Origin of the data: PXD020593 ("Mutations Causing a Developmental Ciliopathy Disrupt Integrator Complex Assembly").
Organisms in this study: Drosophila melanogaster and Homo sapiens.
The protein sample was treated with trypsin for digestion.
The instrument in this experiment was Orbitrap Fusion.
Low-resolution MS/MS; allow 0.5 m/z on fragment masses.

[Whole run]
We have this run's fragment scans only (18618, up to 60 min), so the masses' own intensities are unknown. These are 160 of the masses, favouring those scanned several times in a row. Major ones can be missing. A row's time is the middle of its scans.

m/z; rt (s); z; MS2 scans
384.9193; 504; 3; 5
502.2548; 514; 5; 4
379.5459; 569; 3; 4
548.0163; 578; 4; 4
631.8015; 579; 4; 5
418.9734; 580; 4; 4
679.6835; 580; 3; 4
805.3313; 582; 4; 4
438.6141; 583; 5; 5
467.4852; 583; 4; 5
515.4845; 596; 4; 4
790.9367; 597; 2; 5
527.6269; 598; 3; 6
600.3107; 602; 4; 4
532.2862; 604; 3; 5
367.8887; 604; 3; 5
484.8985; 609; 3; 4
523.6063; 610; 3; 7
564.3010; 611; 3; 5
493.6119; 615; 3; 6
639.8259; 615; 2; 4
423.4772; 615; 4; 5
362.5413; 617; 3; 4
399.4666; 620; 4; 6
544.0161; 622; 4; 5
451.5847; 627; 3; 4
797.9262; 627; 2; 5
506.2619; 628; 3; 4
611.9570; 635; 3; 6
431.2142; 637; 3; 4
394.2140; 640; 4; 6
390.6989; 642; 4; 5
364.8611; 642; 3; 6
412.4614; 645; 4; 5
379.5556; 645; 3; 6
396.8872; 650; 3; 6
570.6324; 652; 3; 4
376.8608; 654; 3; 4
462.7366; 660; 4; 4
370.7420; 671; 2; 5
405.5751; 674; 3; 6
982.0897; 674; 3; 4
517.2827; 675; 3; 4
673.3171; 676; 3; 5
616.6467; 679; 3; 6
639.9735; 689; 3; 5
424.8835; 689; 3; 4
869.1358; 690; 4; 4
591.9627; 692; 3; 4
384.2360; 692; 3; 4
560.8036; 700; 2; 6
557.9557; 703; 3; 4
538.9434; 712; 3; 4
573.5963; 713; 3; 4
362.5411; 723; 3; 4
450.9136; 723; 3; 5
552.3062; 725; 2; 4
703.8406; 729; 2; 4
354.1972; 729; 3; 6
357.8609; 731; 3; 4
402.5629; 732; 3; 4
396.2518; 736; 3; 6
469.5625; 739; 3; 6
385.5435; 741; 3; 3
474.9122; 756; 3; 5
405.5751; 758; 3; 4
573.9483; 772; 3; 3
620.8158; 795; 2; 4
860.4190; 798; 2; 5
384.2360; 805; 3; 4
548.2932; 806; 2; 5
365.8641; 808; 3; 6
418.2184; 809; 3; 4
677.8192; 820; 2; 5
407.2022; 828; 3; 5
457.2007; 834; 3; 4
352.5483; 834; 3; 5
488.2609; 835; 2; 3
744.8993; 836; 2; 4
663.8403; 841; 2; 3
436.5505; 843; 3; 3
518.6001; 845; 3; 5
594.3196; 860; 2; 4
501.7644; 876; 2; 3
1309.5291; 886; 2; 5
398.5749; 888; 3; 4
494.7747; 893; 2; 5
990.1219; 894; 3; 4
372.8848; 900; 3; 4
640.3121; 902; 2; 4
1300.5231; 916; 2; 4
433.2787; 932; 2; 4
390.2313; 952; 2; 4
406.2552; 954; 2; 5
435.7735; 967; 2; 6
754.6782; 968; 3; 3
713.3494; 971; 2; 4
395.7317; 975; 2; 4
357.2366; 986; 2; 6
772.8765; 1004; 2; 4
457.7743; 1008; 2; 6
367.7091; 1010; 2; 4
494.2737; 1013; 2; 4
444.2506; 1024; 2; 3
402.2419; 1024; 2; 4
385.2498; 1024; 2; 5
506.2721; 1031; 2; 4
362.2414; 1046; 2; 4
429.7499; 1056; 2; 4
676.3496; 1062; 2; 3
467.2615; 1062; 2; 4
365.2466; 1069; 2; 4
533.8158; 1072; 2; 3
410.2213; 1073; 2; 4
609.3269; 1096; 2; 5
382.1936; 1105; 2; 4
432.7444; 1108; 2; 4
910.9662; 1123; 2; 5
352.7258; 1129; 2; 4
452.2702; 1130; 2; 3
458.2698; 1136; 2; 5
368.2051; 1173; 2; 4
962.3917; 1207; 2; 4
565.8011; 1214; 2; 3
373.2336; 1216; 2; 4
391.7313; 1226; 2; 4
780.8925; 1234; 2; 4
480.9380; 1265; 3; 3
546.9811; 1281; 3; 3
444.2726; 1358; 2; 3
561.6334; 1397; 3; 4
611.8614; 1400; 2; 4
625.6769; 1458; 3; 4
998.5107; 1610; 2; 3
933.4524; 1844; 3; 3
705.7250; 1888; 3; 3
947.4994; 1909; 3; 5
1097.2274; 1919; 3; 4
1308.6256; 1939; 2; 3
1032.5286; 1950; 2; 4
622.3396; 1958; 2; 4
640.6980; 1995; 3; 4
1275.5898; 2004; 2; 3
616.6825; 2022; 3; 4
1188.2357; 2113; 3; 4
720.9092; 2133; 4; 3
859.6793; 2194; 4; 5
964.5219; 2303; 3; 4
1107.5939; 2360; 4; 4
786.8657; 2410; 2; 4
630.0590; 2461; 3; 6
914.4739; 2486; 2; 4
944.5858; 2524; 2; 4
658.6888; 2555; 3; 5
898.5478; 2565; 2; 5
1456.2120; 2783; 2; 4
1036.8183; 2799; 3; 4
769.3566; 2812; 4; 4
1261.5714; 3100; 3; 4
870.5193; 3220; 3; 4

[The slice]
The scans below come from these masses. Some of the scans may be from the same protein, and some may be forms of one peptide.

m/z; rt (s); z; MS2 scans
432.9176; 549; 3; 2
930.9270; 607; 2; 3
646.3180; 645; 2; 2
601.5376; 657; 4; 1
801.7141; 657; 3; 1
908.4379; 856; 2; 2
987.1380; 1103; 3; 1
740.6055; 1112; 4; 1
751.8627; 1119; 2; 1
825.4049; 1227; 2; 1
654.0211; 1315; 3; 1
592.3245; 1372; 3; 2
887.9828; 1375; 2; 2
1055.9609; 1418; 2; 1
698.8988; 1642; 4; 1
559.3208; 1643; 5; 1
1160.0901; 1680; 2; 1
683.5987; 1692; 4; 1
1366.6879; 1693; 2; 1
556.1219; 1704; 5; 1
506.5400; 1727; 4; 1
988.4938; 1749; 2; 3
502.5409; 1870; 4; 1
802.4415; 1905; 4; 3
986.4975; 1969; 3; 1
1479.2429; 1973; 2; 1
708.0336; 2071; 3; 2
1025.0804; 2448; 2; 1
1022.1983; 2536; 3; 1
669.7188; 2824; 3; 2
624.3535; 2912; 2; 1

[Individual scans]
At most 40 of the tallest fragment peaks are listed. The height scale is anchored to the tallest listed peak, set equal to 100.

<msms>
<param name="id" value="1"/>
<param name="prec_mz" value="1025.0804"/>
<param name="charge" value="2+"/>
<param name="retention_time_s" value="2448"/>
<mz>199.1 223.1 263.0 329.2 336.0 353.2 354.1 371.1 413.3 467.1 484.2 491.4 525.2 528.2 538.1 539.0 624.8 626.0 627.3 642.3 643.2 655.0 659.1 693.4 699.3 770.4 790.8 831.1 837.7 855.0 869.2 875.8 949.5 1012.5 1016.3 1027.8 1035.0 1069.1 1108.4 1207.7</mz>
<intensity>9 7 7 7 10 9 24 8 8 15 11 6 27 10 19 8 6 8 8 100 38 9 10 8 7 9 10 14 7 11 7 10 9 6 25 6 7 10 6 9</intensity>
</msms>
Fragment annotation:
| m/z | ion |
|---|---|
| 329.2 | y3 |
| 525.2 | y5 |
| 1012.5 | y9 |
| 642.3 | y12++ |
| 354.1 | b3 |
| 467.1 | b4 |
| 538.1 | b5 |
| 1108.4 | y10-NH3 |
| 223.1 | b2-H2O |
| 336.0 | b3-H2O |
| 539.0 | b5 13C |
Shortlist:
- [Acetyl]-PTLIALDASLSMLRPVPGR, probable

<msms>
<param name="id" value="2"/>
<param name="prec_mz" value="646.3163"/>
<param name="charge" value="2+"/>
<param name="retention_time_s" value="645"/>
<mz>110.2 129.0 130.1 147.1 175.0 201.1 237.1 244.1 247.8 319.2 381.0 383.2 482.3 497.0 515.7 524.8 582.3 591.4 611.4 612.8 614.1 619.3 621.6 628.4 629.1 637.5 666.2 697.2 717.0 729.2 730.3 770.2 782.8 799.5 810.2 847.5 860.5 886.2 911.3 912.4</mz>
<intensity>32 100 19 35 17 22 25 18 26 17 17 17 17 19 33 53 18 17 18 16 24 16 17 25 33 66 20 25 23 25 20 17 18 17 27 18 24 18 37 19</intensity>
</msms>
Fragment annotation:
| m/z | ion |
|---|---|
| 147.1 | y1 |
| 247.8 | y2 |
| 319.2 | y3 |
| 810.2 | y7 |
| 911.3 | y8 |
| 524.8 | y9++ |
| 244.1 | b2 |
| 381.0 | b3 |
| 482.3 | b4 |
| 129.0 | y1-H2O |
| 637.5 | precursor-H2O++ |
| 110.2 | immonium H |
| 912.4 | y8 13C |
Shortlist:
- NEHTYQSLATK, secure

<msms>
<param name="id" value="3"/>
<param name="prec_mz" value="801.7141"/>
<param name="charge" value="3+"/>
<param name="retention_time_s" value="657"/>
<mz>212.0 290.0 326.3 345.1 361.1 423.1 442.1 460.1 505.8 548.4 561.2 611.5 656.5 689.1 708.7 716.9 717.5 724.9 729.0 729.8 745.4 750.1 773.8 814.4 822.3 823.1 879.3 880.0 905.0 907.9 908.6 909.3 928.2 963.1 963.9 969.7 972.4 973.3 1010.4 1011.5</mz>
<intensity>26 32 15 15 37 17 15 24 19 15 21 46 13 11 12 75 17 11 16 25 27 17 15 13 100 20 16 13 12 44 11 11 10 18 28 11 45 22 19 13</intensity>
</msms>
Fragment annotation:
| m/z | ion |
|---|---|
| 345.1 | y3 |
| 561.2 | y5 |
| 1010.4 | y9 |
| 505.8 | y9++ |
| 611.5 | y11++ |
| 716.9 | y13++ |
| 773.8 | y14++ |
| 822.3 | y15++ |
| 879.3 | y16++ |
| 907.9 | y17++ |
| 972.4 | y18++ |
| 290.0 | b3 |
| 361.1 | b4 |
| 460.1 | b5 |
| 724.9 | b21+++ |
| 442.1 | b5-H2O |
| 1011.5 | y9 13C |
Shortlist:
- SSDAVEGNPNPNPNPSHKSELGR, secure

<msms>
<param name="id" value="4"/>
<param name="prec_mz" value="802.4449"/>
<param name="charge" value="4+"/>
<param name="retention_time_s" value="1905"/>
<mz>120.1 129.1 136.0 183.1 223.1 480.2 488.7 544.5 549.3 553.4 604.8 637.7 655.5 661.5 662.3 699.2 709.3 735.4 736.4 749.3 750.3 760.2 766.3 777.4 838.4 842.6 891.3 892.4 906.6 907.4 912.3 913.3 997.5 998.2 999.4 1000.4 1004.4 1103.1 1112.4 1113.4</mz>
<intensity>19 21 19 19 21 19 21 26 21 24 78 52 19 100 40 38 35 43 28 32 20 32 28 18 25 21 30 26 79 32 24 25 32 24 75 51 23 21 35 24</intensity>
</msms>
Fragment annotation:
| m/z | ion |
|---|---|
| 749.3 | y7 |
| 912.3 | y8 |
| 999.4 | y9 |
| 1112.4 | y10 |
| 735.4 | y21+++ |
| 549.3 | b5 |
| 777.4 | b7 |
| 891.3 | b8 |
| 1004.4 | b9 |
| 553.4 | b10++ |
| 838.4 | b16++ |
| 906.6 | b17++ |
| 604.8 | b17+++ |
| 637.7 | b18+++ |
| 661.5 | b19+++ |
| 699.2 | b20+++ |
| 662.3 | y6 or b6 |
| 136.0 | immonium Y |
| 750.3 | y7 13C |
| 1000.4 | y9 13C |
| 1113.4 | y10 13C |
Shortlist:
- GIQHLLDNLTAAGKLEHVALLSYSTTAELK, probable

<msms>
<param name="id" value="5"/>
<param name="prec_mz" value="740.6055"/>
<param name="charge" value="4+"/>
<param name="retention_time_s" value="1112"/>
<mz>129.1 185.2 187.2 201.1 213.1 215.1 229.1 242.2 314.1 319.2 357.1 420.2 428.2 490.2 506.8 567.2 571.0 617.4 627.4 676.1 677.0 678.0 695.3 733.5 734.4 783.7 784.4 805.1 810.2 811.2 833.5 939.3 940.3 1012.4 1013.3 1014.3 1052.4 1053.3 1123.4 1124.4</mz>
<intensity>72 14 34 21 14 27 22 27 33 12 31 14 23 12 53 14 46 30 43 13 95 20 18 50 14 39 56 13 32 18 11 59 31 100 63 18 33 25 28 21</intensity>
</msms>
Fragment annotation:
| m/z | ion |
|---|---|
| 1012.4 | y9 |
| 506.8 | y9++ |
| 571.0 | y10++ |
| 627.4 | y11++ |
| 677.0 | y12++ |
| 733.5 | y13++ |
| 784.4 | y14++ |
| 833.5 | y15++ |
| 676.1 | b6 |
| 810.2 | b23+++ |
| 129.1 | y1-H2O |
| 185.2 | b2-H2O |
| 314.1 | b3-NH3 |
| 428.2 | b4-H2O |
| 805.1 | b7 or y22+++ |
| 1013.3 | y9 13C |
Shortlist:
- DSKDTEESGDDDVTIVLKPGPQTEQQK, probable

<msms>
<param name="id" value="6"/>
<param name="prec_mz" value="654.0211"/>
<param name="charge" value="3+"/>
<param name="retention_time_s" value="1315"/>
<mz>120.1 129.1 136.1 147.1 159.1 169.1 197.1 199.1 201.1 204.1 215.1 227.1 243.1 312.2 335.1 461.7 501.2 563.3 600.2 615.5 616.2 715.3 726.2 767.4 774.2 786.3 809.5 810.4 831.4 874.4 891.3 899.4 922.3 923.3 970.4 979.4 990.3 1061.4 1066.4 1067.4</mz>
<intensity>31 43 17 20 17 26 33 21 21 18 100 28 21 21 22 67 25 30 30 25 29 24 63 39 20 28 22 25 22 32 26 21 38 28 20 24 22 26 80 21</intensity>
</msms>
Fragment annotation:
| m/z | ion |
|---|---|
| 501.2 | y4 |
| 600.2 | y5 |
| 715.3 | y6 |
| 786.3 | y7 |
| 899.4 | y8 |
| 970.4 | y9 |
| 891.3 | b7 |
| 990.3 | b8 |
| 1061.4 | b9 |
| 129.1 | a1 |
| 120.1 | immonium F |
Shortlist:
- RFELEDTVAIADVPTKR, probable

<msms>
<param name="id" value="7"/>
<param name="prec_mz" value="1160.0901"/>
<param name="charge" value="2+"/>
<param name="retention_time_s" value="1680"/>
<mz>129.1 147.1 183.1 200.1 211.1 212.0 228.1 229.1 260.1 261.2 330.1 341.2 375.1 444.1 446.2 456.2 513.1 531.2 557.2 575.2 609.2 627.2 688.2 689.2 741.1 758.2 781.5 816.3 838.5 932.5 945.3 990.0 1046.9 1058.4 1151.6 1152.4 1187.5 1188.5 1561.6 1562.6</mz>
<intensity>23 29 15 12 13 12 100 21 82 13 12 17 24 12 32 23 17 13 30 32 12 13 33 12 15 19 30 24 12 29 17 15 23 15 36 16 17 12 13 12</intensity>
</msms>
Fragment annotation:
| m/z | ion |
|---|---|
| 147.1 | y1 |
| 260.1 | y2 |
| 375.1 | y3 |
| 446.2 | y4 |
| 575.2 | y5 |
| 688.2 | y6 |
| 816.3 | y7 |
| 945.3 | y8 |
| 1058.4 | y9 |
| 1187.5 | y10 |
| 1561.6 | y13 |
| 781.5 | y13++ |
| 838.5 | y14++ |
| 932.5 | y16++ |
| 990.0 | y17++ |
| 228.1 | b2 |
| 341.2 | b3 |
| 456.2 | b4 |
| 557.2 | b5 |
| 758.2 | b7 |
| 211.1 | b2-NH3 |
| 627.2 | b6-NH3 |
| 741.1 | b7-NH3 |
| 200.1 | a2 |
| 689.2 | y6 13C |
| 1188.5 | y10 13C |
| 1562.6 | y13 13C |
Shortlist:
- LNLDTSNPNYELEKLEADIK, secure

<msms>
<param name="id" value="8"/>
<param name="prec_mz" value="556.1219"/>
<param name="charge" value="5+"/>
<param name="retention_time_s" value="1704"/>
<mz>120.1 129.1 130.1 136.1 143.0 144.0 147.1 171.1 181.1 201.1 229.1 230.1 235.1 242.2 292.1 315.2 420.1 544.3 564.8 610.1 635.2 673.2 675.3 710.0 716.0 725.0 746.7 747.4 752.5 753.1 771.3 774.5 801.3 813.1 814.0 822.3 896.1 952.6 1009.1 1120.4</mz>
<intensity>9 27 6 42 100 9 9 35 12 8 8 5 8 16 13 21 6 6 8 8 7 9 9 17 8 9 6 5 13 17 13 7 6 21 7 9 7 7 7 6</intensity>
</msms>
Fragment annotation:
| m/z | ion |
|---|---|
| 147.1 | y1 |
| 315.2 | y3 |
| 544.3 | y5 |
| 675.3 | y6 |
| 822.3 | y7 |
| 725.0 | y13++ |
| 774.5 | y14++ |
| 896.1 | y16++ |
| 952.6 | y17++ |
| 1009.1 | y18++ |
| 813.1 | y21+++ |
| 171.1 | b2 |
| 242.2 | b3 |
| 129.1 | y1-H2O |
| 201.1 | y2-NH3 |
| 143.0 | a2 |
| 120.1 | immonium F |
| 136.1 | immonium Y |
Shortlist:
- GLAVYQQLLDKVSLKGQLFMTKPAK, secure

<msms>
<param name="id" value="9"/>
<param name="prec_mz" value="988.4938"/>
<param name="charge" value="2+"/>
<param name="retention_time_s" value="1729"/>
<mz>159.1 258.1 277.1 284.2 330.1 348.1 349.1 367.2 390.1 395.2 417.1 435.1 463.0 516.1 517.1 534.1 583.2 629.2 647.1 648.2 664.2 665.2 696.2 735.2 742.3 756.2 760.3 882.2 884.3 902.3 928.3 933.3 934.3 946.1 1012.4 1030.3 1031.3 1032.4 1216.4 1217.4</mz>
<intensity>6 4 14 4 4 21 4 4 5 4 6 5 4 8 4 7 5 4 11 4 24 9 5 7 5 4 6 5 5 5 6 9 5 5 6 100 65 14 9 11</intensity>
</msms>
Fragment annotation:
| m/z | ion |
|---|---|
| 664.2 | y5 |
| 735.2 | y6 |
| 933.3 | y8 |
| 1030.3 | y9 |
| 1216.4 | y10 |
| 277.1 | b2 |
| 348.1 | b3 |
| 435.1 | b4 |
| 534.1 | b5 |
| 647.1 | b6 |
| 760.3 | b7 |
| 258.1 | y2-NH3 |
| 1012.4 | y9-H2O |
| 330.1 | b3-H2O |
| 417.1 | b4-H2O |
| 516.1 | b5-H2O |
| 629.2 | b6-H2O |
| 742.3 | b7-H2O |
| 928.3 | b8-H2O |
| 159.1 | immonium W |
| 648.2 | b6 13C |
| 934.3 | y8 13C |
| 1031.3 | y9 13C |
Shortlist:
- M[Oxidation]EASVLLWPPTAPYEQK, secure

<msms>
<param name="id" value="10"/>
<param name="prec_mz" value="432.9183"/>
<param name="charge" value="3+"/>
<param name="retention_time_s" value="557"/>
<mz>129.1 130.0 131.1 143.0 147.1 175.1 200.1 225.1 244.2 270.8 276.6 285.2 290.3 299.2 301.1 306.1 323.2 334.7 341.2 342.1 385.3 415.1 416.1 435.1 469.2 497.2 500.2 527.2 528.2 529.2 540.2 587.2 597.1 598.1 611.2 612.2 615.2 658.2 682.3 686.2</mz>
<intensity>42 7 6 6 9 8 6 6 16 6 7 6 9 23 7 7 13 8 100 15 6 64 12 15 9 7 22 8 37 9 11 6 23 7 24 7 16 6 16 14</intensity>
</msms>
Fragment annotation:
| m/z | ion |
|---|---|
| 147.1 | y1 |
| 244.2 | y2 |
| 341.2 | y3 |
| 469.2 | y4 |
| 540.2 | y5 |
| 611.2 | y6 |
| 306.1 | y6++ |
| 682.3 | y7 |
| 385.3 | y8++ |
| 301.1 | b3 |
| 415.1 | b4 |
| 528.2 | b5 |
| 615.2 | b6 |
| 686.2 | b7 |
| 323.2 | y3-H2O |
| 299.2 | b6-H2O++ |
| 334.7 | b7-H2O++ |
| 500.2 | a5 |
| 129.1 | a1 or y1-H2O |
| 527.2 | y11++ or b11++ |
| 416.1 | b4 13C |
| 529.2 | b5 13C |
| 612.2 | y6 13C |
Shortlist:
- RSGNLSAAAKPPK, secure

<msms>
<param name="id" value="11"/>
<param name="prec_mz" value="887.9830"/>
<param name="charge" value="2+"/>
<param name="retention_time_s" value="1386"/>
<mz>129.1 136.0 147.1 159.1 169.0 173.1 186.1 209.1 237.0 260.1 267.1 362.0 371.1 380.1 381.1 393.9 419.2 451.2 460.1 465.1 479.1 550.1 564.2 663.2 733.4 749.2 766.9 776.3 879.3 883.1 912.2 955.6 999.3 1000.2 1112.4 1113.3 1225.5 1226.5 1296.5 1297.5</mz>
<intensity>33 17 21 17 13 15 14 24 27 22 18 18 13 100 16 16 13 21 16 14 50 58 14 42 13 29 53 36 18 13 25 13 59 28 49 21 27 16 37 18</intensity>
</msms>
Relative to scan 4, this peptide measures about 1431.80 Da lighter. Shared peaks include that scan's y7, y8, y9 and y10.
Fragment annotation:
| m/z | ion |
|---|---|
| 147.1 | y1 |
| 260.1 | y2 |
| 460.1 | y4 |
| 749.2 | y7 |
| 912.2 | y8 |
| 999.3 | y9 |
| 1112.4 | y10 |
| 1225.5 | y11 |
| 1296.5 | y12 |
| 766.9 | y14++ |
| 380.1 | b3 |
| 479.1 | b4 |
| 550.1 | b5 |
| 663.2 | b6 |
| 776.3 | b7 |
| 371.1 | y3-H2O |
| 362.0 | b3-H2O |
| 451.2 | a4 |
| 136.0 | immonium Y |
| 381.1 | b3 13C |
| 1000.2 | y9 13C |
| 1226.5 | y11 13C |
Shortlist:
- LEHVALLSYSTTAELK, secure

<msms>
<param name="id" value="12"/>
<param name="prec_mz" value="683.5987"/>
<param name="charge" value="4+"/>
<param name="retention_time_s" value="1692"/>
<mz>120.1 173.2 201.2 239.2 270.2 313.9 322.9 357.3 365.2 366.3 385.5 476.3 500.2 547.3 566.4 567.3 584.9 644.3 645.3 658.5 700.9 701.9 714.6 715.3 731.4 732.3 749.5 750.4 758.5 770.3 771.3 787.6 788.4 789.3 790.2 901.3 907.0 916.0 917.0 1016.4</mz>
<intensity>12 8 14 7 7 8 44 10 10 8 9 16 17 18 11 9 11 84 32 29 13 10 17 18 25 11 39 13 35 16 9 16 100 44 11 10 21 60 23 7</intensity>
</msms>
Fragment annotation:
| m/z | ion |
|---|---|
| 476.3 | y4 |
| 547.3 | y5 |
| 644.3 | y6 |
| 322.9 | y6++ |
| 731.4 | y7 |
| 788.4 | y8 |
| 901.3 | y9 |
| 1016.4 | y10 |
| 239.2 | b2 |
| 584.9 | b10++ |
| 658.5 | b11++ |
| 715.3 | b12++ |
| 758.5 | b13++ |
| 916.0 | b16++ |
| 770.3 | y8-H2O |
| 749.5 | b13-H2O++ |
| 907.0 | b16-H2O++ |
| 645.3 | y6 13C |
| 732.3 | y7 13C |
| 771.3 | y8-H2O 13C |
| 789.3 | y8 13C |
Shortlist:
- HTDQKIEVC[Carbamidomethyl]GFLSLSDIGSPATLSR, secure

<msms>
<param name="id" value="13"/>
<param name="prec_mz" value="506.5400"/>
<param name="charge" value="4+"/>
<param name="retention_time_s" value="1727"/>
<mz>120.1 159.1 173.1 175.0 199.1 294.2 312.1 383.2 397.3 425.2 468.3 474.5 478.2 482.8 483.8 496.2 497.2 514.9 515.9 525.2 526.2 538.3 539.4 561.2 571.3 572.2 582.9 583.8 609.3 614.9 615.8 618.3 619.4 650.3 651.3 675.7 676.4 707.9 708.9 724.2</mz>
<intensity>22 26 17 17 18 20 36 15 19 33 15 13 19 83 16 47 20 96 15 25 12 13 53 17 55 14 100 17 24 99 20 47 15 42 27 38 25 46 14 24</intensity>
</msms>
Fragment annotation:
| m/z | ion |
|---|---|
| 175.0 | y1 |
| 525.2 | y5 |
| 514.9 | y9++ |
| 571.3 | y10++ |
| 614.9 | y11++ |
| 650.3 | y12++ |
| 707.9 | y13++ |
| 199.1 | b2 |
| 312.1 | b3 |
| 425.2 | b4 |
| 496.2 | b5 |
| 609.3 | b6 |
| 724.2 | b7 |
| 294.2 | b3-H2O |
| 478.2 | b5-H2O |
| 468.3 | a5 |
| 497.2 | b5 13C |
Shortlist:
- PTLIALDASLSM[Oxidation]LRPVPGR, secure

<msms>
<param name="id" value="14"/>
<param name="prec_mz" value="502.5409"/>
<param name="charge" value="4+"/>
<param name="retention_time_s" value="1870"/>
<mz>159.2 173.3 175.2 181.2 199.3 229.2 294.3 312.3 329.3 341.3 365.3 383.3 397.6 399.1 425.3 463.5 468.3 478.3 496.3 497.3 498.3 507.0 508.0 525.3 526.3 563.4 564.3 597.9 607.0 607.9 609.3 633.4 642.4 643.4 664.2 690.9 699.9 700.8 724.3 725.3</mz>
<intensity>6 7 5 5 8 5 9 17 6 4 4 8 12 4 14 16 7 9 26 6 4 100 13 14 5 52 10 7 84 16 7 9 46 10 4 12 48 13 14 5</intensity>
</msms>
Compared with scan 13, the neutral mass is about 16.00 Da lighter. The peaks in common include that scan's b3, b4, b5, b6, b7, y1 and y5. Shifted by that mass, divided by the ion's charge: scan 13's y9++ to 507.0, y10++ to 563.4, y11++ to 607.0, y12++ to 642.4, y13++ to 699.9.
Fragment annotation:
| m/z | ion |
|---|---|
| 175.2 | y1 |
| 329.3 | y3 |
| 525.3 | y5 |
| 341.3 | y6++ |
| 463.5 | y8++ |
| 507.0 | y9++ |
| 563.4 | y10++ |
| 607.0 | y11++ |
| 642.4 | y12++ |
| 699.9 | y13++ |
| 312.3 | b3 |
| 425.3 | b4 |
| 496.3 | b5 |
| 609.3 | b6 |
| 724.3 | b7 |
| 633.4 | y12-H2O++ |
| 690.9 | y13-H2O++ |
| 478.3 | b5-H2O |
| 468.3 | a5 |
| 497.3 | b5 13C |
| 526.3 | y5 13C |
| 725.3 | b7 13C |
Shortlist:
- PTLIALDASLSMLRPVPGR, secure

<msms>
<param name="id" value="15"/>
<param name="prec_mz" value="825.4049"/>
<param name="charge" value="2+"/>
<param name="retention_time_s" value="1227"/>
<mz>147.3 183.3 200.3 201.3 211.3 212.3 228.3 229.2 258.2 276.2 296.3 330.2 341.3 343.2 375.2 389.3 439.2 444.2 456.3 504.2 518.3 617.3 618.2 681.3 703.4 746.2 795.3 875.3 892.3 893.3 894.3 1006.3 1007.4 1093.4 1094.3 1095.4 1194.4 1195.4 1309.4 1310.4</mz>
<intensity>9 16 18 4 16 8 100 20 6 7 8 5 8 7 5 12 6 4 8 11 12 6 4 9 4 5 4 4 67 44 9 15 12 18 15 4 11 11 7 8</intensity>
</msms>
Against scan 7, the neutral mass is about 669.37 Da lighter. Recurring here: scan 7's b2, b3, b4 and y1. Moved by the same mass, divided by the ion's charge: that scan's y8 to 276.2 (y2 here), y9 to 389.3 (y3 here), y10 to 518.3 (y4 here), y13 to 892.3 (y7 here), y14++ to 504.2 (y8++ here).
Fragment annotation:
| m/z | ion |
|---|---|
| 147.3 | y1 |
| 276.2 | y2 |
| 389.3 | y3 |
| 518.3 | y4 |
| 681.3 | y5 |
| 795.3 | y6 |
| 892.3 | y7 |
| 1006.3 | y8 |
| 504.2 | y8++ |
| 1093.4 | y9 |
| 1194.4 | y10 |
| 1309.4 | y11 |
| 228.3 | b2 |
| 341.3 | b3 |
| 456.3 | b4 |
| 258.2 | y2-H2O |
| 875.3 | y7-NH3 |
| 211.3 | b2-NH3 |
| 439.2 | b4-NH3 |
| 200.3 | a2 |
| 893.3 | y7 13C |
| 1007.4 | y8 13C |
| 1094.3 | y9 13C |
Shortlist:
- LNLDTSNPNYELEK, secure

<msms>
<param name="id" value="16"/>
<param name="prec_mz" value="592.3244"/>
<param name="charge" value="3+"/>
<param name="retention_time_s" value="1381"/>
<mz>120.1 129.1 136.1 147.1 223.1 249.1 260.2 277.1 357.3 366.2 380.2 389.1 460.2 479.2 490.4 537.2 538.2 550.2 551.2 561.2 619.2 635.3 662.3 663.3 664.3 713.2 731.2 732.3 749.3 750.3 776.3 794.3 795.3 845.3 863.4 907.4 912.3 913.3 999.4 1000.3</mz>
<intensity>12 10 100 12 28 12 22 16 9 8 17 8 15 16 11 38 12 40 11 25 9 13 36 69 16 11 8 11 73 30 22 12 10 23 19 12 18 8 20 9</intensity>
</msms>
The same neutral mass as scan 11, in a different charge state and at about the same time. Recurring here: that scan's b6, b7, y1, y2, y4, y7, y8 and y9.
Fragment annotation:
| m/z | ion |
|---|---|
| 147.1 | y1 |
| 260.2 | y2 |
| 389.1 | y3 |
| 460.2 | y4 |
| 561.2 | y5 |
| 662.3 | y6 |
| 749.3 | y7 |
| 912.3 | y8 |
| 999.4 | y9 |
| 380.2 | b3 |
| 479.2 | b4 |
| 550.2 | b5 |
| 663.3 | b6 |
| 776.3 | b7 |
| 863.4 | b8 |
| 731.2 | y7-H2O |
| 732.3 | y7-NH3 |
| 635.3 | a6 |
| 136.1 | immonium Y |
| 551.2 | b5 13C |
| 664.3 | b6 13C |
| 750.3 | y7 13C |
| 913.3 | y8 13C |
| 1000.3 | y9 13C |
Shortlist:
- LEHVALLSYSTTAELK, secure

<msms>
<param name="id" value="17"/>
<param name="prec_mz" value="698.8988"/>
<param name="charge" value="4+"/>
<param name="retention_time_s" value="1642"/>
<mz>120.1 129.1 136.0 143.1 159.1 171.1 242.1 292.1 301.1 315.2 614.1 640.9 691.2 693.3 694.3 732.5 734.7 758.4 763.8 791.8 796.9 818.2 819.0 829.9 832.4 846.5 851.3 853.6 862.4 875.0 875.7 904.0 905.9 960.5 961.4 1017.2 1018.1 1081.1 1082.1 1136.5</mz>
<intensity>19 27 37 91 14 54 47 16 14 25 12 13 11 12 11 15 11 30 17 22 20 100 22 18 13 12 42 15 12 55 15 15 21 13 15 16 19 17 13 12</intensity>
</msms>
Against scan 8, this peptide measures about 15.99 Da heavier. Shared peaks include scan 8's b2, b3 and y3. Shifted by that mass, divided by the ion's charge: that scan's y6 to 691.2, y16++ to 904.0, y17++ to 960.5, y18++ to 1017.2, y21+++ to 818.2.
Fragment annotation:
| m/z | ion |
|---|---|
| 315.2 | y3 |
| 691.2 | y6 |
| 1136.5 | y10 |
| 846.5 | y15++ |
| 904.0 | y16++ |
| 960.5 | y17++ |
| 640.9 | y17+++ |
| 1017.2 | y18++ |
| 1081.1 | y19++ |
| 763.8 | y20+++ |
| 818.2 | y21+++ |
| 851.3 | y22+++ |
| 875.0 | y23+++ |
| 171.1 | b2 |
| 242.1 | b3 |
| 129.1 | y1-H2O |
| 143.1 | a2 |
| 120.1 | immonium F |
| 136.0 | immonium Y |
Shortlist:
- GLAVYQQLLDKVSLKGQLFM[Oxidation]TKPAK, secure

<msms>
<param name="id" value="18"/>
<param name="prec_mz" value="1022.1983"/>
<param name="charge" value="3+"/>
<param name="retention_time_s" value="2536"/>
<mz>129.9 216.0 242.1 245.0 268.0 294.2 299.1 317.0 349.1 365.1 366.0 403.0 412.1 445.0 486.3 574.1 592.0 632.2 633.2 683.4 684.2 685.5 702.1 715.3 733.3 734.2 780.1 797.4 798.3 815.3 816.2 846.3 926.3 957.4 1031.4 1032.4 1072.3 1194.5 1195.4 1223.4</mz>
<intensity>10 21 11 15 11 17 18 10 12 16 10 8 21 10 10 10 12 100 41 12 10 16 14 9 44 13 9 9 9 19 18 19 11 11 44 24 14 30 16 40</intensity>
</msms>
Fragment annotation:
| m/z | ion |
|---|---|
| 294.2 | y2 |
| 365.1 | y3 |
| 268.0 | y5++ |
| 632.2 | y6 |
| 733.3 | y7 |
| 846.3 | y8 |
| 1031.4 | y10 |
| 1194.5 | y11 |
| 216.0 | b2 |
| 317.0 | b3 |
| 702.1 | b7 |
| 1072.3 | b10 |
| 129.9 | y1-NH3 |
| 715.3 | y7-H2O |
| 957.4 | y9-NH3 |
| 299.1 | b3-H2O |
| 412.1 | b4-H2O |
| 926.3 | b9-NH3 |
| 815.3 | b8 or b15++ |
| 633.2 | y6 13C |
| 734.2 | y7 13C |
| 1032.4 | y10 13C |
| 1195.4 | y11 13C |
Shortlist:
- NTTLGNTLQESLDELIQYGQITPGLAFK, probable

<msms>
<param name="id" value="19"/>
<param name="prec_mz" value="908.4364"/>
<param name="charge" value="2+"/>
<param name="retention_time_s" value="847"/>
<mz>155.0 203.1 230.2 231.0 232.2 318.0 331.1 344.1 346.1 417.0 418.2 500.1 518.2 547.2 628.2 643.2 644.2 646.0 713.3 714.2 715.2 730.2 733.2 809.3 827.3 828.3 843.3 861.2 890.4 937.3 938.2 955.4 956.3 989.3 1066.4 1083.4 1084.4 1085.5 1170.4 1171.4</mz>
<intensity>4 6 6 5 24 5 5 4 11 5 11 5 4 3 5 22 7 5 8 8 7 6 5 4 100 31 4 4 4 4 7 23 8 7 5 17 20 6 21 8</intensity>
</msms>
Fragment annotation:
| m/z | ion |
|---|---|
| 232.2 | y2 |
| 331.1 | y3 |
| 418.2 | y4 |
| 643.2 | y6 |
| 730.2 | y7 |
| 827.3 | y8 |
| 955.4 | y9 |
| 1083.4 | y10 |
| 1170.4 | y11 |
| 346.1 | b3 |
| 417.0 | b4 |
| 518.2 | b5 |
| 646.0 | b6 |
| 733.2 | b7 |
| 861.2 | b8 |
| 989.3 | b9 |
| 713.3 | y7-NH3 |
| 809.3 | y8-H2O |
| 937.3 | y9-H2O |
| 938.2 | y9-NH3 |
| 1066.4 | y10-NH3 |
| 500.1 | b5-H2O |
| 628.2 | b6-H2O |
| 843.3 | b8-H2O |
| 203.1 | a2 |
| 318.0 | a3 |
| 644.2 | y6 13C |
| 828.3 | y8 13C |
| 956.3 | y9 13C |
| 1171.4 | y11 13C |
Shortlist:
- VMDATQSQQPSPQSVGR, secure

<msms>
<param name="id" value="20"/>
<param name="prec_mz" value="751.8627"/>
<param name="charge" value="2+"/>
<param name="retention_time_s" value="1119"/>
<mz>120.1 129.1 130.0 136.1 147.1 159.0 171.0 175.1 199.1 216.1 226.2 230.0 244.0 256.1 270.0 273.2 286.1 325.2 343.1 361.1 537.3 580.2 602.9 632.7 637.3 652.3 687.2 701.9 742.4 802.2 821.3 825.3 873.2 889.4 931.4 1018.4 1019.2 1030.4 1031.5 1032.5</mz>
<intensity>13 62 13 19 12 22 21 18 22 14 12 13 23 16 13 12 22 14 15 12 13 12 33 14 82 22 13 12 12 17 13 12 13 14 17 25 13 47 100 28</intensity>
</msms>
Fragment annotation:
| m/z | ion |
|---|---|
| 147.1 | y1 |
| 244.0 | y2 |
| 687.2 | y6 |
| 873.2 | y8 |
| 637.3 | y12++ |
| 159.0 | b2 |
| 230.0 | b3 |
| 129.1 | y1-H2O |
| 226.2 | y2-H2O |
Shortlist:
- SAAPGDMSVSLENPK, probable

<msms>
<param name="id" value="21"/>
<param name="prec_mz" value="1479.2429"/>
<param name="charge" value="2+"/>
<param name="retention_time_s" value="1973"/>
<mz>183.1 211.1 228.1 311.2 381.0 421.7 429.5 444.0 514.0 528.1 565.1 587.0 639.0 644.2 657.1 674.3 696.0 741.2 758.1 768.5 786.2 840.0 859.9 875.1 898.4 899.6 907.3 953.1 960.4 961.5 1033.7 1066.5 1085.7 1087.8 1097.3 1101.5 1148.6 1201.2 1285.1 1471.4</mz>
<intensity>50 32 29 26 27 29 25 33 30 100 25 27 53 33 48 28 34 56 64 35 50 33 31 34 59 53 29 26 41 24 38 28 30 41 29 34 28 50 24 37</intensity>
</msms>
Compared with scan 7, the neutral mass is about 638.31 Da heavier. The peaks in common include scan 7's b2 and b7. Shifted by that mass: scan 7's y2 to 898.4 (y7 here).
Fragment annotation:
| m/z | ion |
|---|---|
| 381.0 | y3 |
| 528.1 | y4 |
| 657.1 | y5 |
| 898.4 | y7 |
| 1201.2 | y20++ |
| 228.1 | b2 |
| 644.2 | b6 |
| 758.1 | b7 |
| 1066.5 | y9-H2O |
| 1148.6 | y19-H2O++ |
| 741.2 | b7-NH3 |
Shortlist:
- LNLDTSNPNYELEKLEADIKEFYAK, probable

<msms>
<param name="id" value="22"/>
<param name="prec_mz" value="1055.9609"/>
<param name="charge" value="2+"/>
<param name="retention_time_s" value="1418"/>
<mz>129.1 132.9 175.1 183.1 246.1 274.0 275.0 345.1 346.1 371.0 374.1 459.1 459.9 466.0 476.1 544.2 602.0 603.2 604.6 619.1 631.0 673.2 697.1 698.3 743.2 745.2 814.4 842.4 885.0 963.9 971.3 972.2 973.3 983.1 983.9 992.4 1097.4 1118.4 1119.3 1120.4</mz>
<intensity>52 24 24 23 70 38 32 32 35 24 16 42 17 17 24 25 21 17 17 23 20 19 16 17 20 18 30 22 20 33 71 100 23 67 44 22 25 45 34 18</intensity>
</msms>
Fragment annotation:
| m/z | ion |
|---|---|
| 544.2 | y5 |
| 631.0 | y6 |
| 972.2 | y9 |
| 274.0 | b2 |
| 345.1 | b3 |
| 459.1 | b4 |
| 619.1 | b5 |
| 992.4 | b8 |
| 129.1 | y1-H2O |
| 602.0 | b5-NH3 |
| 132.9 | a1 |
| 246.1 | a2 |
| 698.3 | b6-H2O or y12++ |
| 459.9 | b4 13C |
| 973.3 | y9 13C |
Shortlist:
- C[Carbamidomethyl]LANC[Carbamidomethyl]PLYFPEN[Deamidated]SPDGQK, uncertain
- C[Carbamidomethyl]LAN[Deamidated]C[Carbamidomethyl]PLYFPENSPDGQK, outside chance
- C[Carbamidomethyl]LANC[Carbamidomethyl]PLYFPENSPDGQK isolated at M+1, outside chance

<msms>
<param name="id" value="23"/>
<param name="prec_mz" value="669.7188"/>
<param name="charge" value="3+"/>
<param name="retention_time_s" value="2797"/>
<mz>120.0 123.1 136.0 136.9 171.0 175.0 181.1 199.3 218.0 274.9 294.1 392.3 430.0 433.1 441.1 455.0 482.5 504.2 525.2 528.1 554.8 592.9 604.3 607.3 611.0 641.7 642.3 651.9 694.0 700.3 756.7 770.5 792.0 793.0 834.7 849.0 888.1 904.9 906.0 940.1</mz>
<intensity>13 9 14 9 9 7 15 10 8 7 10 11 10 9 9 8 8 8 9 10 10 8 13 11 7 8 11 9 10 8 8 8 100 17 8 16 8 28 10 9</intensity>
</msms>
Same neutral mass as scan 14, at another charge, but 15 min later. The peaks in common include that scan's y1, y5, y12++ and y13++.
Fragment annotation:
| m/z | ion |
|---|---|
| 175.0 | y1 |
| 525.2 | y5 |
| 642.3 | y12++ |
| 700.3 | y13++ |
| 756.7 | y14++ |
| 792.0 | y15++ |
| 904.9 | y17++ |
| 199.3 | b2 |
| 181.1 | b2-H2O |
| 294.1 | b3-H2O |
| 171.0 | a2 |
| 607.3 | b12++ or y11++ |
Shortlist:
- PTLIALDASLSMLRPVPGR, secure

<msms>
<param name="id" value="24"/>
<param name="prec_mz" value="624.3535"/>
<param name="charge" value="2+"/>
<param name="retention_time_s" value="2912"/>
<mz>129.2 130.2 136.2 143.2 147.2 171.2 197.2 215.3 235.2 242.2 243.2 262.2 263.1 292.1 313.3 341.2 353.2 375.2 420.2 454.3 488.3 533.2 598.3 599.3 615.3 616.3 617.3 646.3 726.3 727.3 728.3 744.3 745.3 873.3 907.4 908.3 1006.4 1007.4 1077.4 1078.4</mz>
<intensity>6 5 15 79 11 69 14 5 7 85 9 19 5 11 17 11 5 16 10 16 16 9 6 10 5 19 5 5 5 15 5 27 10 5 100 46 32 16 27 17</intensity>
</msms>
Relative to scan 8, this peptide measures about 1528.88 Da lighter. Recurring here: that scan's b2, b3 and y1.
Fragment annotation:
| m/z | ion |
|---|---|
| 147.2 | y1 |
| 262.2 | y2 |
| 375.2 | y3 |
| 488.3 | y4 |
| 616.3 | y5 |
| 744.3 | y6 |
| 907.4 | y7 |
| 454.3 | y7++ |
| 1006.4 | y8 |
| 1077.4 | y9 |
| 171.2 | b2 |
| 242.2 | b3 |
| 341.2 | b4 |
| 873.3 | b8 |
| 129.2 | y1-H2O |
| 598.3 | y5-H2O |
| 599.3 | y5-NH3 |
| 726.3 | y6-H2O |
| 727.3 | y6-NH3 |
| 143.2 | a2 |
| 313.3 | a4 |
| 136.2 | immonium Y |
| 617.3 | y5 13C |
| 728.3 | y6-NH3 13C |
| 745.3 | y6 13C |
| 908.3 | y7 13C |
| 1007.4 | y8 13C |
| 1078.4 | y9 13C |
Shortlist:
- GLAVYQQLLDK, secure

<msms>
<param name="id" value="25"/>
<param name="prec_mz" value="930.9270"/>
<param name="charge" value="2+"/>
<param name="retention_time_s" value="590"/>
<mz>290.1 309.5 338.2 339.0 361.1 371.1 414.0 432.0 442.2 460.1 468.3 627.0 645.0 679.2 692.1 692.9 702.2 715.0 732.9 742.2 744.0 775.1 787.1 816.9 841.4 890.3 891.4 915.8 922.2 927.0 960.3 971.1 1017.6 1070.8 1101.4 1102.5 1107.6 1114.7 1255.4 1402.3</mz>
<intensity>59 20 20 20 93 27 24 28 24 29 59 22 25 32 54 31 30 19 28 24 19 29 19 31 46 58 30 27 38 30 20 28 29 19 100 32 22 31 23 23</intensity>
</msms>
Relative to scan 3, this peptide measures about 542.28 Da lighter. The peaks in common include scan 3's b3, b4 and b5. Moved by the same mass: scan 3's y9 to 468.3 (y4 here).
Fragment annotation:
| m/z | ion |
|---|---|
| 371.1 | y3 |
| 468.3 | y4 |
| 679.2 | y6 |
| 890.3 | y8 |
| 1101.4 | y10 |
| 290.1 | b3 |
| 361.1 | b4 |
| 460.1 | b5 |
| 971.1 | b10 |
| 1255.4 | y12-NH3 |
| 442.2 | b5-H2O |
| 742.2 | b8-H2O |
| 432.0 | a5 |
| 922.2 | precursor-H2O++ |
| 891.4 | y8 13C |
| 1102.5 | y10 13C |
Shortlist:
- SSDAVEGNPNPNPNPSHK, probable

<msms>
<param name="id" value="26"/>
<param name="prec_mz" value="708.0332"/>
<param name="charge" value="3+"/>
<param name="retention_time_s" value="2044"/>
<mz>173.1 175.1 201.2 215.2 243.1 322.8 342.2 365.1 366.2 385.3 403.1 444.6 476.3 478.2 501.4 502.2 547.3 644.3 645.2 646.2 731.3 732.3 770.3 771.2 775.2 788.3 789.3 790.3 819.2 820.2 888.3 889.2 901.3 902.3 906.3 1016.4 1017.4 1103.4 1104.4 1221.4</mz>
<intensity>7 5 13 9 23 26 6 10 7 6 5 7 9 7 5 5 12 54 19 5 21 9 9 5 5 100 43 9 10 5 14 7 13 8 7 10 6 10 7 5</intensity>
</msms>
Against scan 12, this peptide measures about 609.29 Da lighter. Recurring here: that scan's y4, y5, y6, y6++, y7, y8, y9 and y10.
Fragment annotation:
| m/z | ion |
|---|---|
| 175.1 | y1 |
| 476.3 | y4 |
| 547.3 | y5 |
| 644.3 | y6 |
| 322.8 | y6++ |
| 731.3 | y7 |
| 788.3 | y8 |
| 901.3 | y9 |
| 1016.4 | y10 |
| 1103.4 | y11 |
| 243.1 | b2 |
| 342.2 | b3 |
| 819.2 | b7 |
| 906.3 | b8 |
| 1221.4 | b11 |
| 770.3 | y8-H2O |
| 888.3 | b8-H2O |
| 215.2 | a2 |
| 645.2 | y6 13C |
| 732.3 | y7 13C |
| 789.3 | y8 13C |
| 820.2 | b7 13C |
| 889.2 | b8-H2O 13C |
| 902.3 | y9 13C |
| 1017.4 | y10 13C |
| 1104.4 | y11 13C |
Shortlist:
- IEVC[Carbamidomethyl]GFLSLSDIGSPATLSR, secure

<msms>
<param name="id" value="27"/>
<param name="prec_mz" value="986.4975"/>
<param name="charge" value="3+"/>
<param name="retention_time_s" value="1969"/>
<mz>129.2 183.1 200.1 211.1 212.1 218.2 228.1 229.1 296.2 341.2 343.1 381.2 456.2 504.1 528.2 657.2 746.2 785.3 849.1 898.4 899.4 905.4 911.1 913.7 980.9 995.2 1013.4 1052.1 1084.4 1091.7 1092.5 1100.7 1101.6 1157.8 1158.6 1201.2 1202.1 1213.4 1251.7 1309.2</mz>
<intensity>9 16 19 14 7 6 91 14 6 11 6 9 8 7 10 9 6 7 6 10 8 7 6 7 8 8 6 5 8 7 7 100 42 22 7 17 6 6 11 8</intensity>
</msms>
The same neutral mass as scan 21, in a different charge state and at about the same time. Shared peaks include that scan's b2, y3, y4, y5, y7 and y20++.
Fragment annotation:
| m/z | ion |
|---|---|
| 218.2 | y2 |
| 381.2 | y3 |
| 528.2 | y4 |
| 657.2 | y5 |
| 785.3 | y6 |
| 898.4 | y7 |
| 1013.4 | y8 |
| 1084.4 | y9 |
| 1213.4 | y10 |
| 849.1 | y14++ |
| 913.7 | y15++ |
| 995.2 | y16++ |
| 1052.1 | y17++ |
| 1100.7 | y18++ |
| 1157.8 | y19++ |
| 1201.2 | y20++ |
| 1251.7 | y21++ |
| 1309.2 | y22++ |
| 228.1 | b2 |
| 341.2 | b3 |
| 456.2 | b4 |
| 1091.7 | y18-H2O++ |
| 211.1 | b2-NH3 |
| 200.1 | a2 or y2-H2O |
Shortlist:
- LNLDTSNPNYELEKLEADIKEFYAK, secure

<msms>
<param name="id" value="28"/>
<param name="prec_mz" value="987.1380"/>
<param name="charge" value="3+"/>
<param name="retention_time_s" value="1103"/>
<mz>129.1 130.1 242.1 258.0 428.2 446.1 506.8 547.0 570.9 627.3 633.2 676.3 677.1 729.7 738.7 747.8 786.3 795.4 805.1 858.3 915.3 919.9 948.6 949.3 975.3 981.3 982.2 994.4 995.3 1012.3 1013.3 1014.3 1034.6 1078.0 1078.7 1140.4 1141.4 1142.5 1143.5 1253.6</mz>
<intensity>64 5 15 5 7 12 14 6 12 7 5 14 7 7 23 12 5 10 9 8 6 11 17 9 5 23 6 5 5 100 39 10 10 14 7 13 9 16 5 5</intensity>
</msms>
The same neutral mass as scan 5, at another charge and at about the same time. Recurring here: scan 5's y9, y9++, y10++ and y11++.
Fragment annotation:
| m/z | ion |
|---|---|
| 633.2 | y5 |
| 858.3 | y7 |
| 915.3 | y8 |
| 1012.3 | y9 |
| 506.8 | y9++ |
| 1140.4 | y10 |
| 570.9 | y10++ |
| 1253.6 | y11 |
| 627.3 | y11++ |
| 1034.6 | y19++ |
| 1078.0 | y20++ |
| 1142.5 | y21++ |
| 919.9 | y25+++ |
| 446.1 | b4 |
| 547.0 | b5 |
| 949.3 | b9 |
| 747.8 | b14++ |
| 129.1 | y1-H2O |
| 258.0 | y2-NH3 |
| 994.4 | y9-H2O |
| 428.2 | b4-H2O |
| 738.7 | b14-H2O++ |
| 795.4 | b15-H2O++ |
| 676.3 | b6 or b19-H2O+++ |
| 805.1 | b7 or y22+++ |
| 948.6 | y17++ or y26+++ |
| 981.3 | precursor-H2O+++ |
| 1013.3 | y9 13C |
| 1141.4 | y10 13C |
Shortlist:
- DSKDTEESGDDDVTIVLKPGPQTEQQK, secure

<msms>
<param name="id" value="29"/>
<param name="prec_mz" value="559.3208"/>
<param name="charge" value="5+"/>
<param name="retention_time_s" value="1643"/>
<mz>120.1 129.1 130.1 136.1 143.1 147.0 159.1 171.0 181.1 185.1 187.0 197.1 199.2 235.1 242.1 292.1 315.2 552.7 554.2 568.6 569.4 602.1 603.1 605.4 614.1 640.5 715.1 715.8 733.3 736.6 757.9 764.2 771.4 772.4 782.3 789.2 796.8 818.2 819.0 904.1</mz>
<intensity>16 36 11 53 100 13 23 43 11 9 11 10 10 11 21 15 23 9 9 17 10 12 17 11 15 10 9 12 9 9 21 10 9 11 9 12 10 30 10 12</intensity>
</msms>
The same neutral mass as scan 17, in a different charge state and at about the same time. The peaks in common include scan 17's b2, b3, y3, y16++ and y21+++.
Fragment annotation:
| m/z | ion |
|---|---|
| 147.0 | y1 |
| 315.2 | y3 |
| 733.3 | y13++ |
| 782.3 | y14++ |
| 904.1 | y16++ |
| 603.1 | y16+++ |
| 818.2 | y21+++ |
| 171.0 | b2 |
| 242.1 | b3 |
| 129.1 | y1-H2O |
| 143.1 | a2 |
| 120.1 | immonium F |
| 136.1 | immonium Y |
Shortlist:
- GLAVYQQLLDKVSLKGQLFM[Oxidation]TKPAK, probable

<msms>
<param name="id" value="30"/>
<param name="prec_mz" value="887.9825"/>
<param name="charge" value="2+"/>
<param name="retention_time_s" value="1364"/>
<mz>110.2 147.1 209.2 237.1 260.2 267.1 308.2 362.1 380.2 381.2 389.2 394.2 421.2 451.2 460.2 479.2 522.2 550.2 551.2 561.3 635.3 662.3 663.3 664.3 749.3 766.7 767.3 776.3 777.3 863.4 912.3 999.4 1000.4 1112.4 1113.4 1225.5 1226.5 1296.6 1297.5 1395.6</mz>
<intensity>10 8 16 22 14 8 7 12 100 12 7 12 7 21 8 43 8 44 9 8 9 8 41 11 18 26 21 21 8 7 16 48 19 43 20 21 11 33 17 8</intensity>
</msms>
The same neutral mass as scan 16, at another charge and at about the same time. Shared peaks include that scan's y2, y3, y4, y5, y6, y7, y8 and y9.
Fragment annotation:
| m/z | ion |
|---|---|
| 147.1 | y1 |
| 260.2 | y2 |
| 389.2 | y3 |
| 460.2 | y4 |
| 561.3 | y5 |
| 662.3 | y6 |
| 749.3 | y7 |
| 912.3 | y8 |
| 999.4 | y9 |
| 1112.4 | y10 |
| 1225.5 | y11 |
| 1296.6 | y12 |
| 1395.6 | y13 |
| 766.7 | y14++ |
| 380.2 | b3 |
| 479.2 | b4 |
| 550.2 | b5 |
| 663.3 | b6 |
| 776.3 | b7 |
| 863.4 | b8 |
| 362.1 | b3-H2O |
| 451.2 | a4 |
| 522.2 | a5 |
| 635.3 | a6 |
| 381.2 | b3 13C |
| 551.2 | b5 13C |
| 664.3 | b6 13C |
| 777.3 | b7 13C |
| 1000.4 | y9 13C |
| 1113.4 | y10 13C |
| 1226.5 | y11 13C |
| 1297.5 | y12 13C |
Shortlist:
- LEHVALLSYSTTAELK, secure

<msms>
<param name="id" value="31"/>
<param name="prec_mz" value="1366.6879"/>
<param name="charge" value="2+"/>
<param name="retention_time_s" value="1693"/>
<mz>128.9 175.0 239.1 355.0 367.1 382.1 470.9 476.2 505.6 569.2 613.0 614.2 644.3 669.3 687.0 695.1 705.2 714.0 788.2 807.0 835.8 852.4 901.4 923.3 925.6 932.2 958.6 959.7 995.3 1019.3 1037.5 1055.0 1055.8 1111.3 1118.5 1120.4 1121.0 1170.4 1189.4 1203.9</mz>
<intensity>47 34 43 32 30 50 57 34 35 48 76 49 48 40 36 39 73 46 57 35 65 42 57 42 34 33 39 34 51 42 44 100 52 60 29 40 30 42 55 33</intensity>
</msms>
Fragment annotation:
| m/z | ion |
|---|---|
| 175.0 | y1 |
| 476.2 | y4 |
| 644.3 | y6 |
| 788.2 | y8 |
| 901.4 | y9 |
| 1189.4 | y22++ |
| 239.1 | b2 |
| 852.4 | b7 |
| 1111.3 | b9 |
| 705.2 | b6-H2O |
Shortlist:
- HTDQKIEVC[Carbamidomethyl]GFLSLSDIGSPATLSR isolated at M+1, probable

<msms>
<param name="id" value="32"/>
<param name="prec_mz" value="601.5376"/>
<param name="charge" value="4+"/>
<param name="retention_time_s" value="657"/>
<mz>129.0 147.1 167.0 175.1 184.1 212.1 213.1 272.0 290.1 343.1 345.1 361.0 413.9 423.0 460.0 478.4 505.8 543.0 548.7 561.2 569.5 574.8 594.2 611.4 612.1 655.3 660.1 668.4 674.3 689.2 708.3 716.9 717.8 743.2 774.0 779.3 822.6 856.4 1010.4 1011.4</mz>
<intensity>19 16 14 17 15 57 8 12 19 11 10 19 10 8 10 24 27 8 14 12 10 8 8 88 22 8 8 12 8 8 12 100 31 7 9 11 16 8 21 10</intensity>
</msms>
The same neutral mass as scan 3, in a different charge state and at about the same time. Recurring here: scan 3's y3, y5, y9, y9++, y11++, y13++, y14++ and y15++.
Fragment annotation:
| m/z | ion |
|---|---|
| 175.1 | y1 |
| 345.1 | y3 |
| 561.2 | y5 |
| 689.2 | y6 |
| 413.9 | y7++ |
| 1010.4 | y9 |
| 505.8 | y9++ |
| 611.4 | y11++ |
| 668.4 | y12++ |
| 716.9 | y13++ |
| 478.4 | y13+++ |
| 774.0 | y14++ |
| 822.6 | y15++ |
| 548.7 | y15+++ |
| 290.1 | b3 |
| 361.0 | b4 |
| 272.0 | b3-H2O |
| 343.1 | b4-H2O |
| 743.2 | b8-NH3 |
| 147.1 | a2 |
| 1011.4 | y9 13C |
Shortlist:
- SSDAVEGNPNPNPNPSHKSELGR, secure

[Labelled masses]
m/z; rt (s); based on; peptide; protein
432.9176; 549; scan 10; RSGNLSAAAKPPK; IntS14
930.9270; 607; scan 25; SSDAVEGNPNPNPNPSHK; IntS14
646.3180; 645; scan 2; NEHTYQSLATK; IntS14
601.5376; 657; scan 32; SSDAVEGNPNPNPNPSHKSELGR; IntS14
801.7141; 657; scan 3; SSDAVEGNPNPNPNPSHKSELGR; IntS14
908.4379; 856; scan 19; VMDATQSQQPSPQSVGR; rin
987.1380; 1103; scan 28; DSKDTEESGDDDVTIVLKPGPQTEQQK; IntS14
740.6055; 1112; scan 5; DSKDTEESGDDDVTIVLKPGPQTEQQK; IntS14
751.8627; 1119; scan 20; SAAPGDMSVSLENPK; swm
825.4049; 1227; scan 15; LNLDTSNPNYELEK; IntS14
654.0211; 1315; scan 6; RFELEDTVAIADVPTKR; swm
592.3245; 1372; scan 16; LEHVALLSYSTTAELK; IntS14
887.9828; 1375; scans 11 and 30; LEHVALLSYSTTAELK; IntS14
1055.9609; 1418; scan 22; C[Carbamidomethyl]LANC[Carbamidomethyl]PLYFPEN[Deamidated]SPDGQK (only a guess); rin, if the peptide is right
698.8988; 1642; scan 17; GLAVYQQLLDKVSLKGQLFM[Oxidation]TKPAK; IntS14
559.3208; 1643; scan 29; GLAVYQQLLDKVSLKGQLFM[Oxidation]TKPAK; IntS14
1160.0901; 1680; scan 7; LNLDTSNPNYELEKLEADIK; IntS14
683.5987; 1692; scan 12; HTDQKIEVC[Carbamidomethyl]GFLSLSDIGSPATLSR; IntS14
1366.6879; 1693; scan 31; HTDQKIEVC[Carbamidomethyl]GFLSLSDIGSPATLSR isolated at M+1; IntS14
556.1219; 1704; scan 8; GLAVYQQLLDKVSLKGQLFMTKPAK; IntS14
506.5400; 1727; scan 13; PTLIALDASLSM[Oxidation]LRPVPGR; IntS14
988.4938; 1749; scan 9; M[Oxidation]EASVLLWPPTAPYEQK; IntS14
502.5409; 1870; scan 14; PTLIALDASLSMLRPVPGR; IntS14
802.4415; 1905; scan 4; GIQHLLDNLTAAGKLEHVALLSYSTTAELK; IntS14
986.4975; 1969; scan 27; LNLDTSNPNYELEKLEADIKEFYAK; IntS14
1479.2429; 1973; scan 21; LNLDTSNPNYELEKLEADIKEFYAK; IntS14
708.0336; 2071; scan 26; IEVC[Carbamidomethyl]GFLSLSDIGSPATLSR; IntS14
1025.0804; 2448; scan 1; [Acetyl]-PTLIALDASLSMLRPVPGR; IntS14
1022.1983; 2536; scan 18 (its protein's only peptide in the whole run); NTTLGNTLQESLDELIQYGQITPGLAFK; TfIIA-S (rests on one peptide)
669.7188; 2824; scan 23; PTLIALDASLSMLRPVPGR; IntS14
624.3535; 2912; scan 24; GLAVYQQLLDK; IntS14

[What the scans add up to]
- Scans 1, 2, 3, 4, 5, 7, 8, 9, 10, 11, 12, 13, 14, 15, 16, 17, 21, 23, 24, 25, 26, 27, 28, 29, 30, 31 and 32: 16 peptides of Integrator complex subunit 14 (IntS14, Q9VPY0). These scans cover residues 2-61, 166-213, 243-259, 271-295 and 312-376 of its 587 residues.
- Scans 6 and 20: 2 peptides of Zinc finger protein swm (swm, Q9VIV2). These scans cover residues 524-540 and 1009-1023 of its 1062 residues.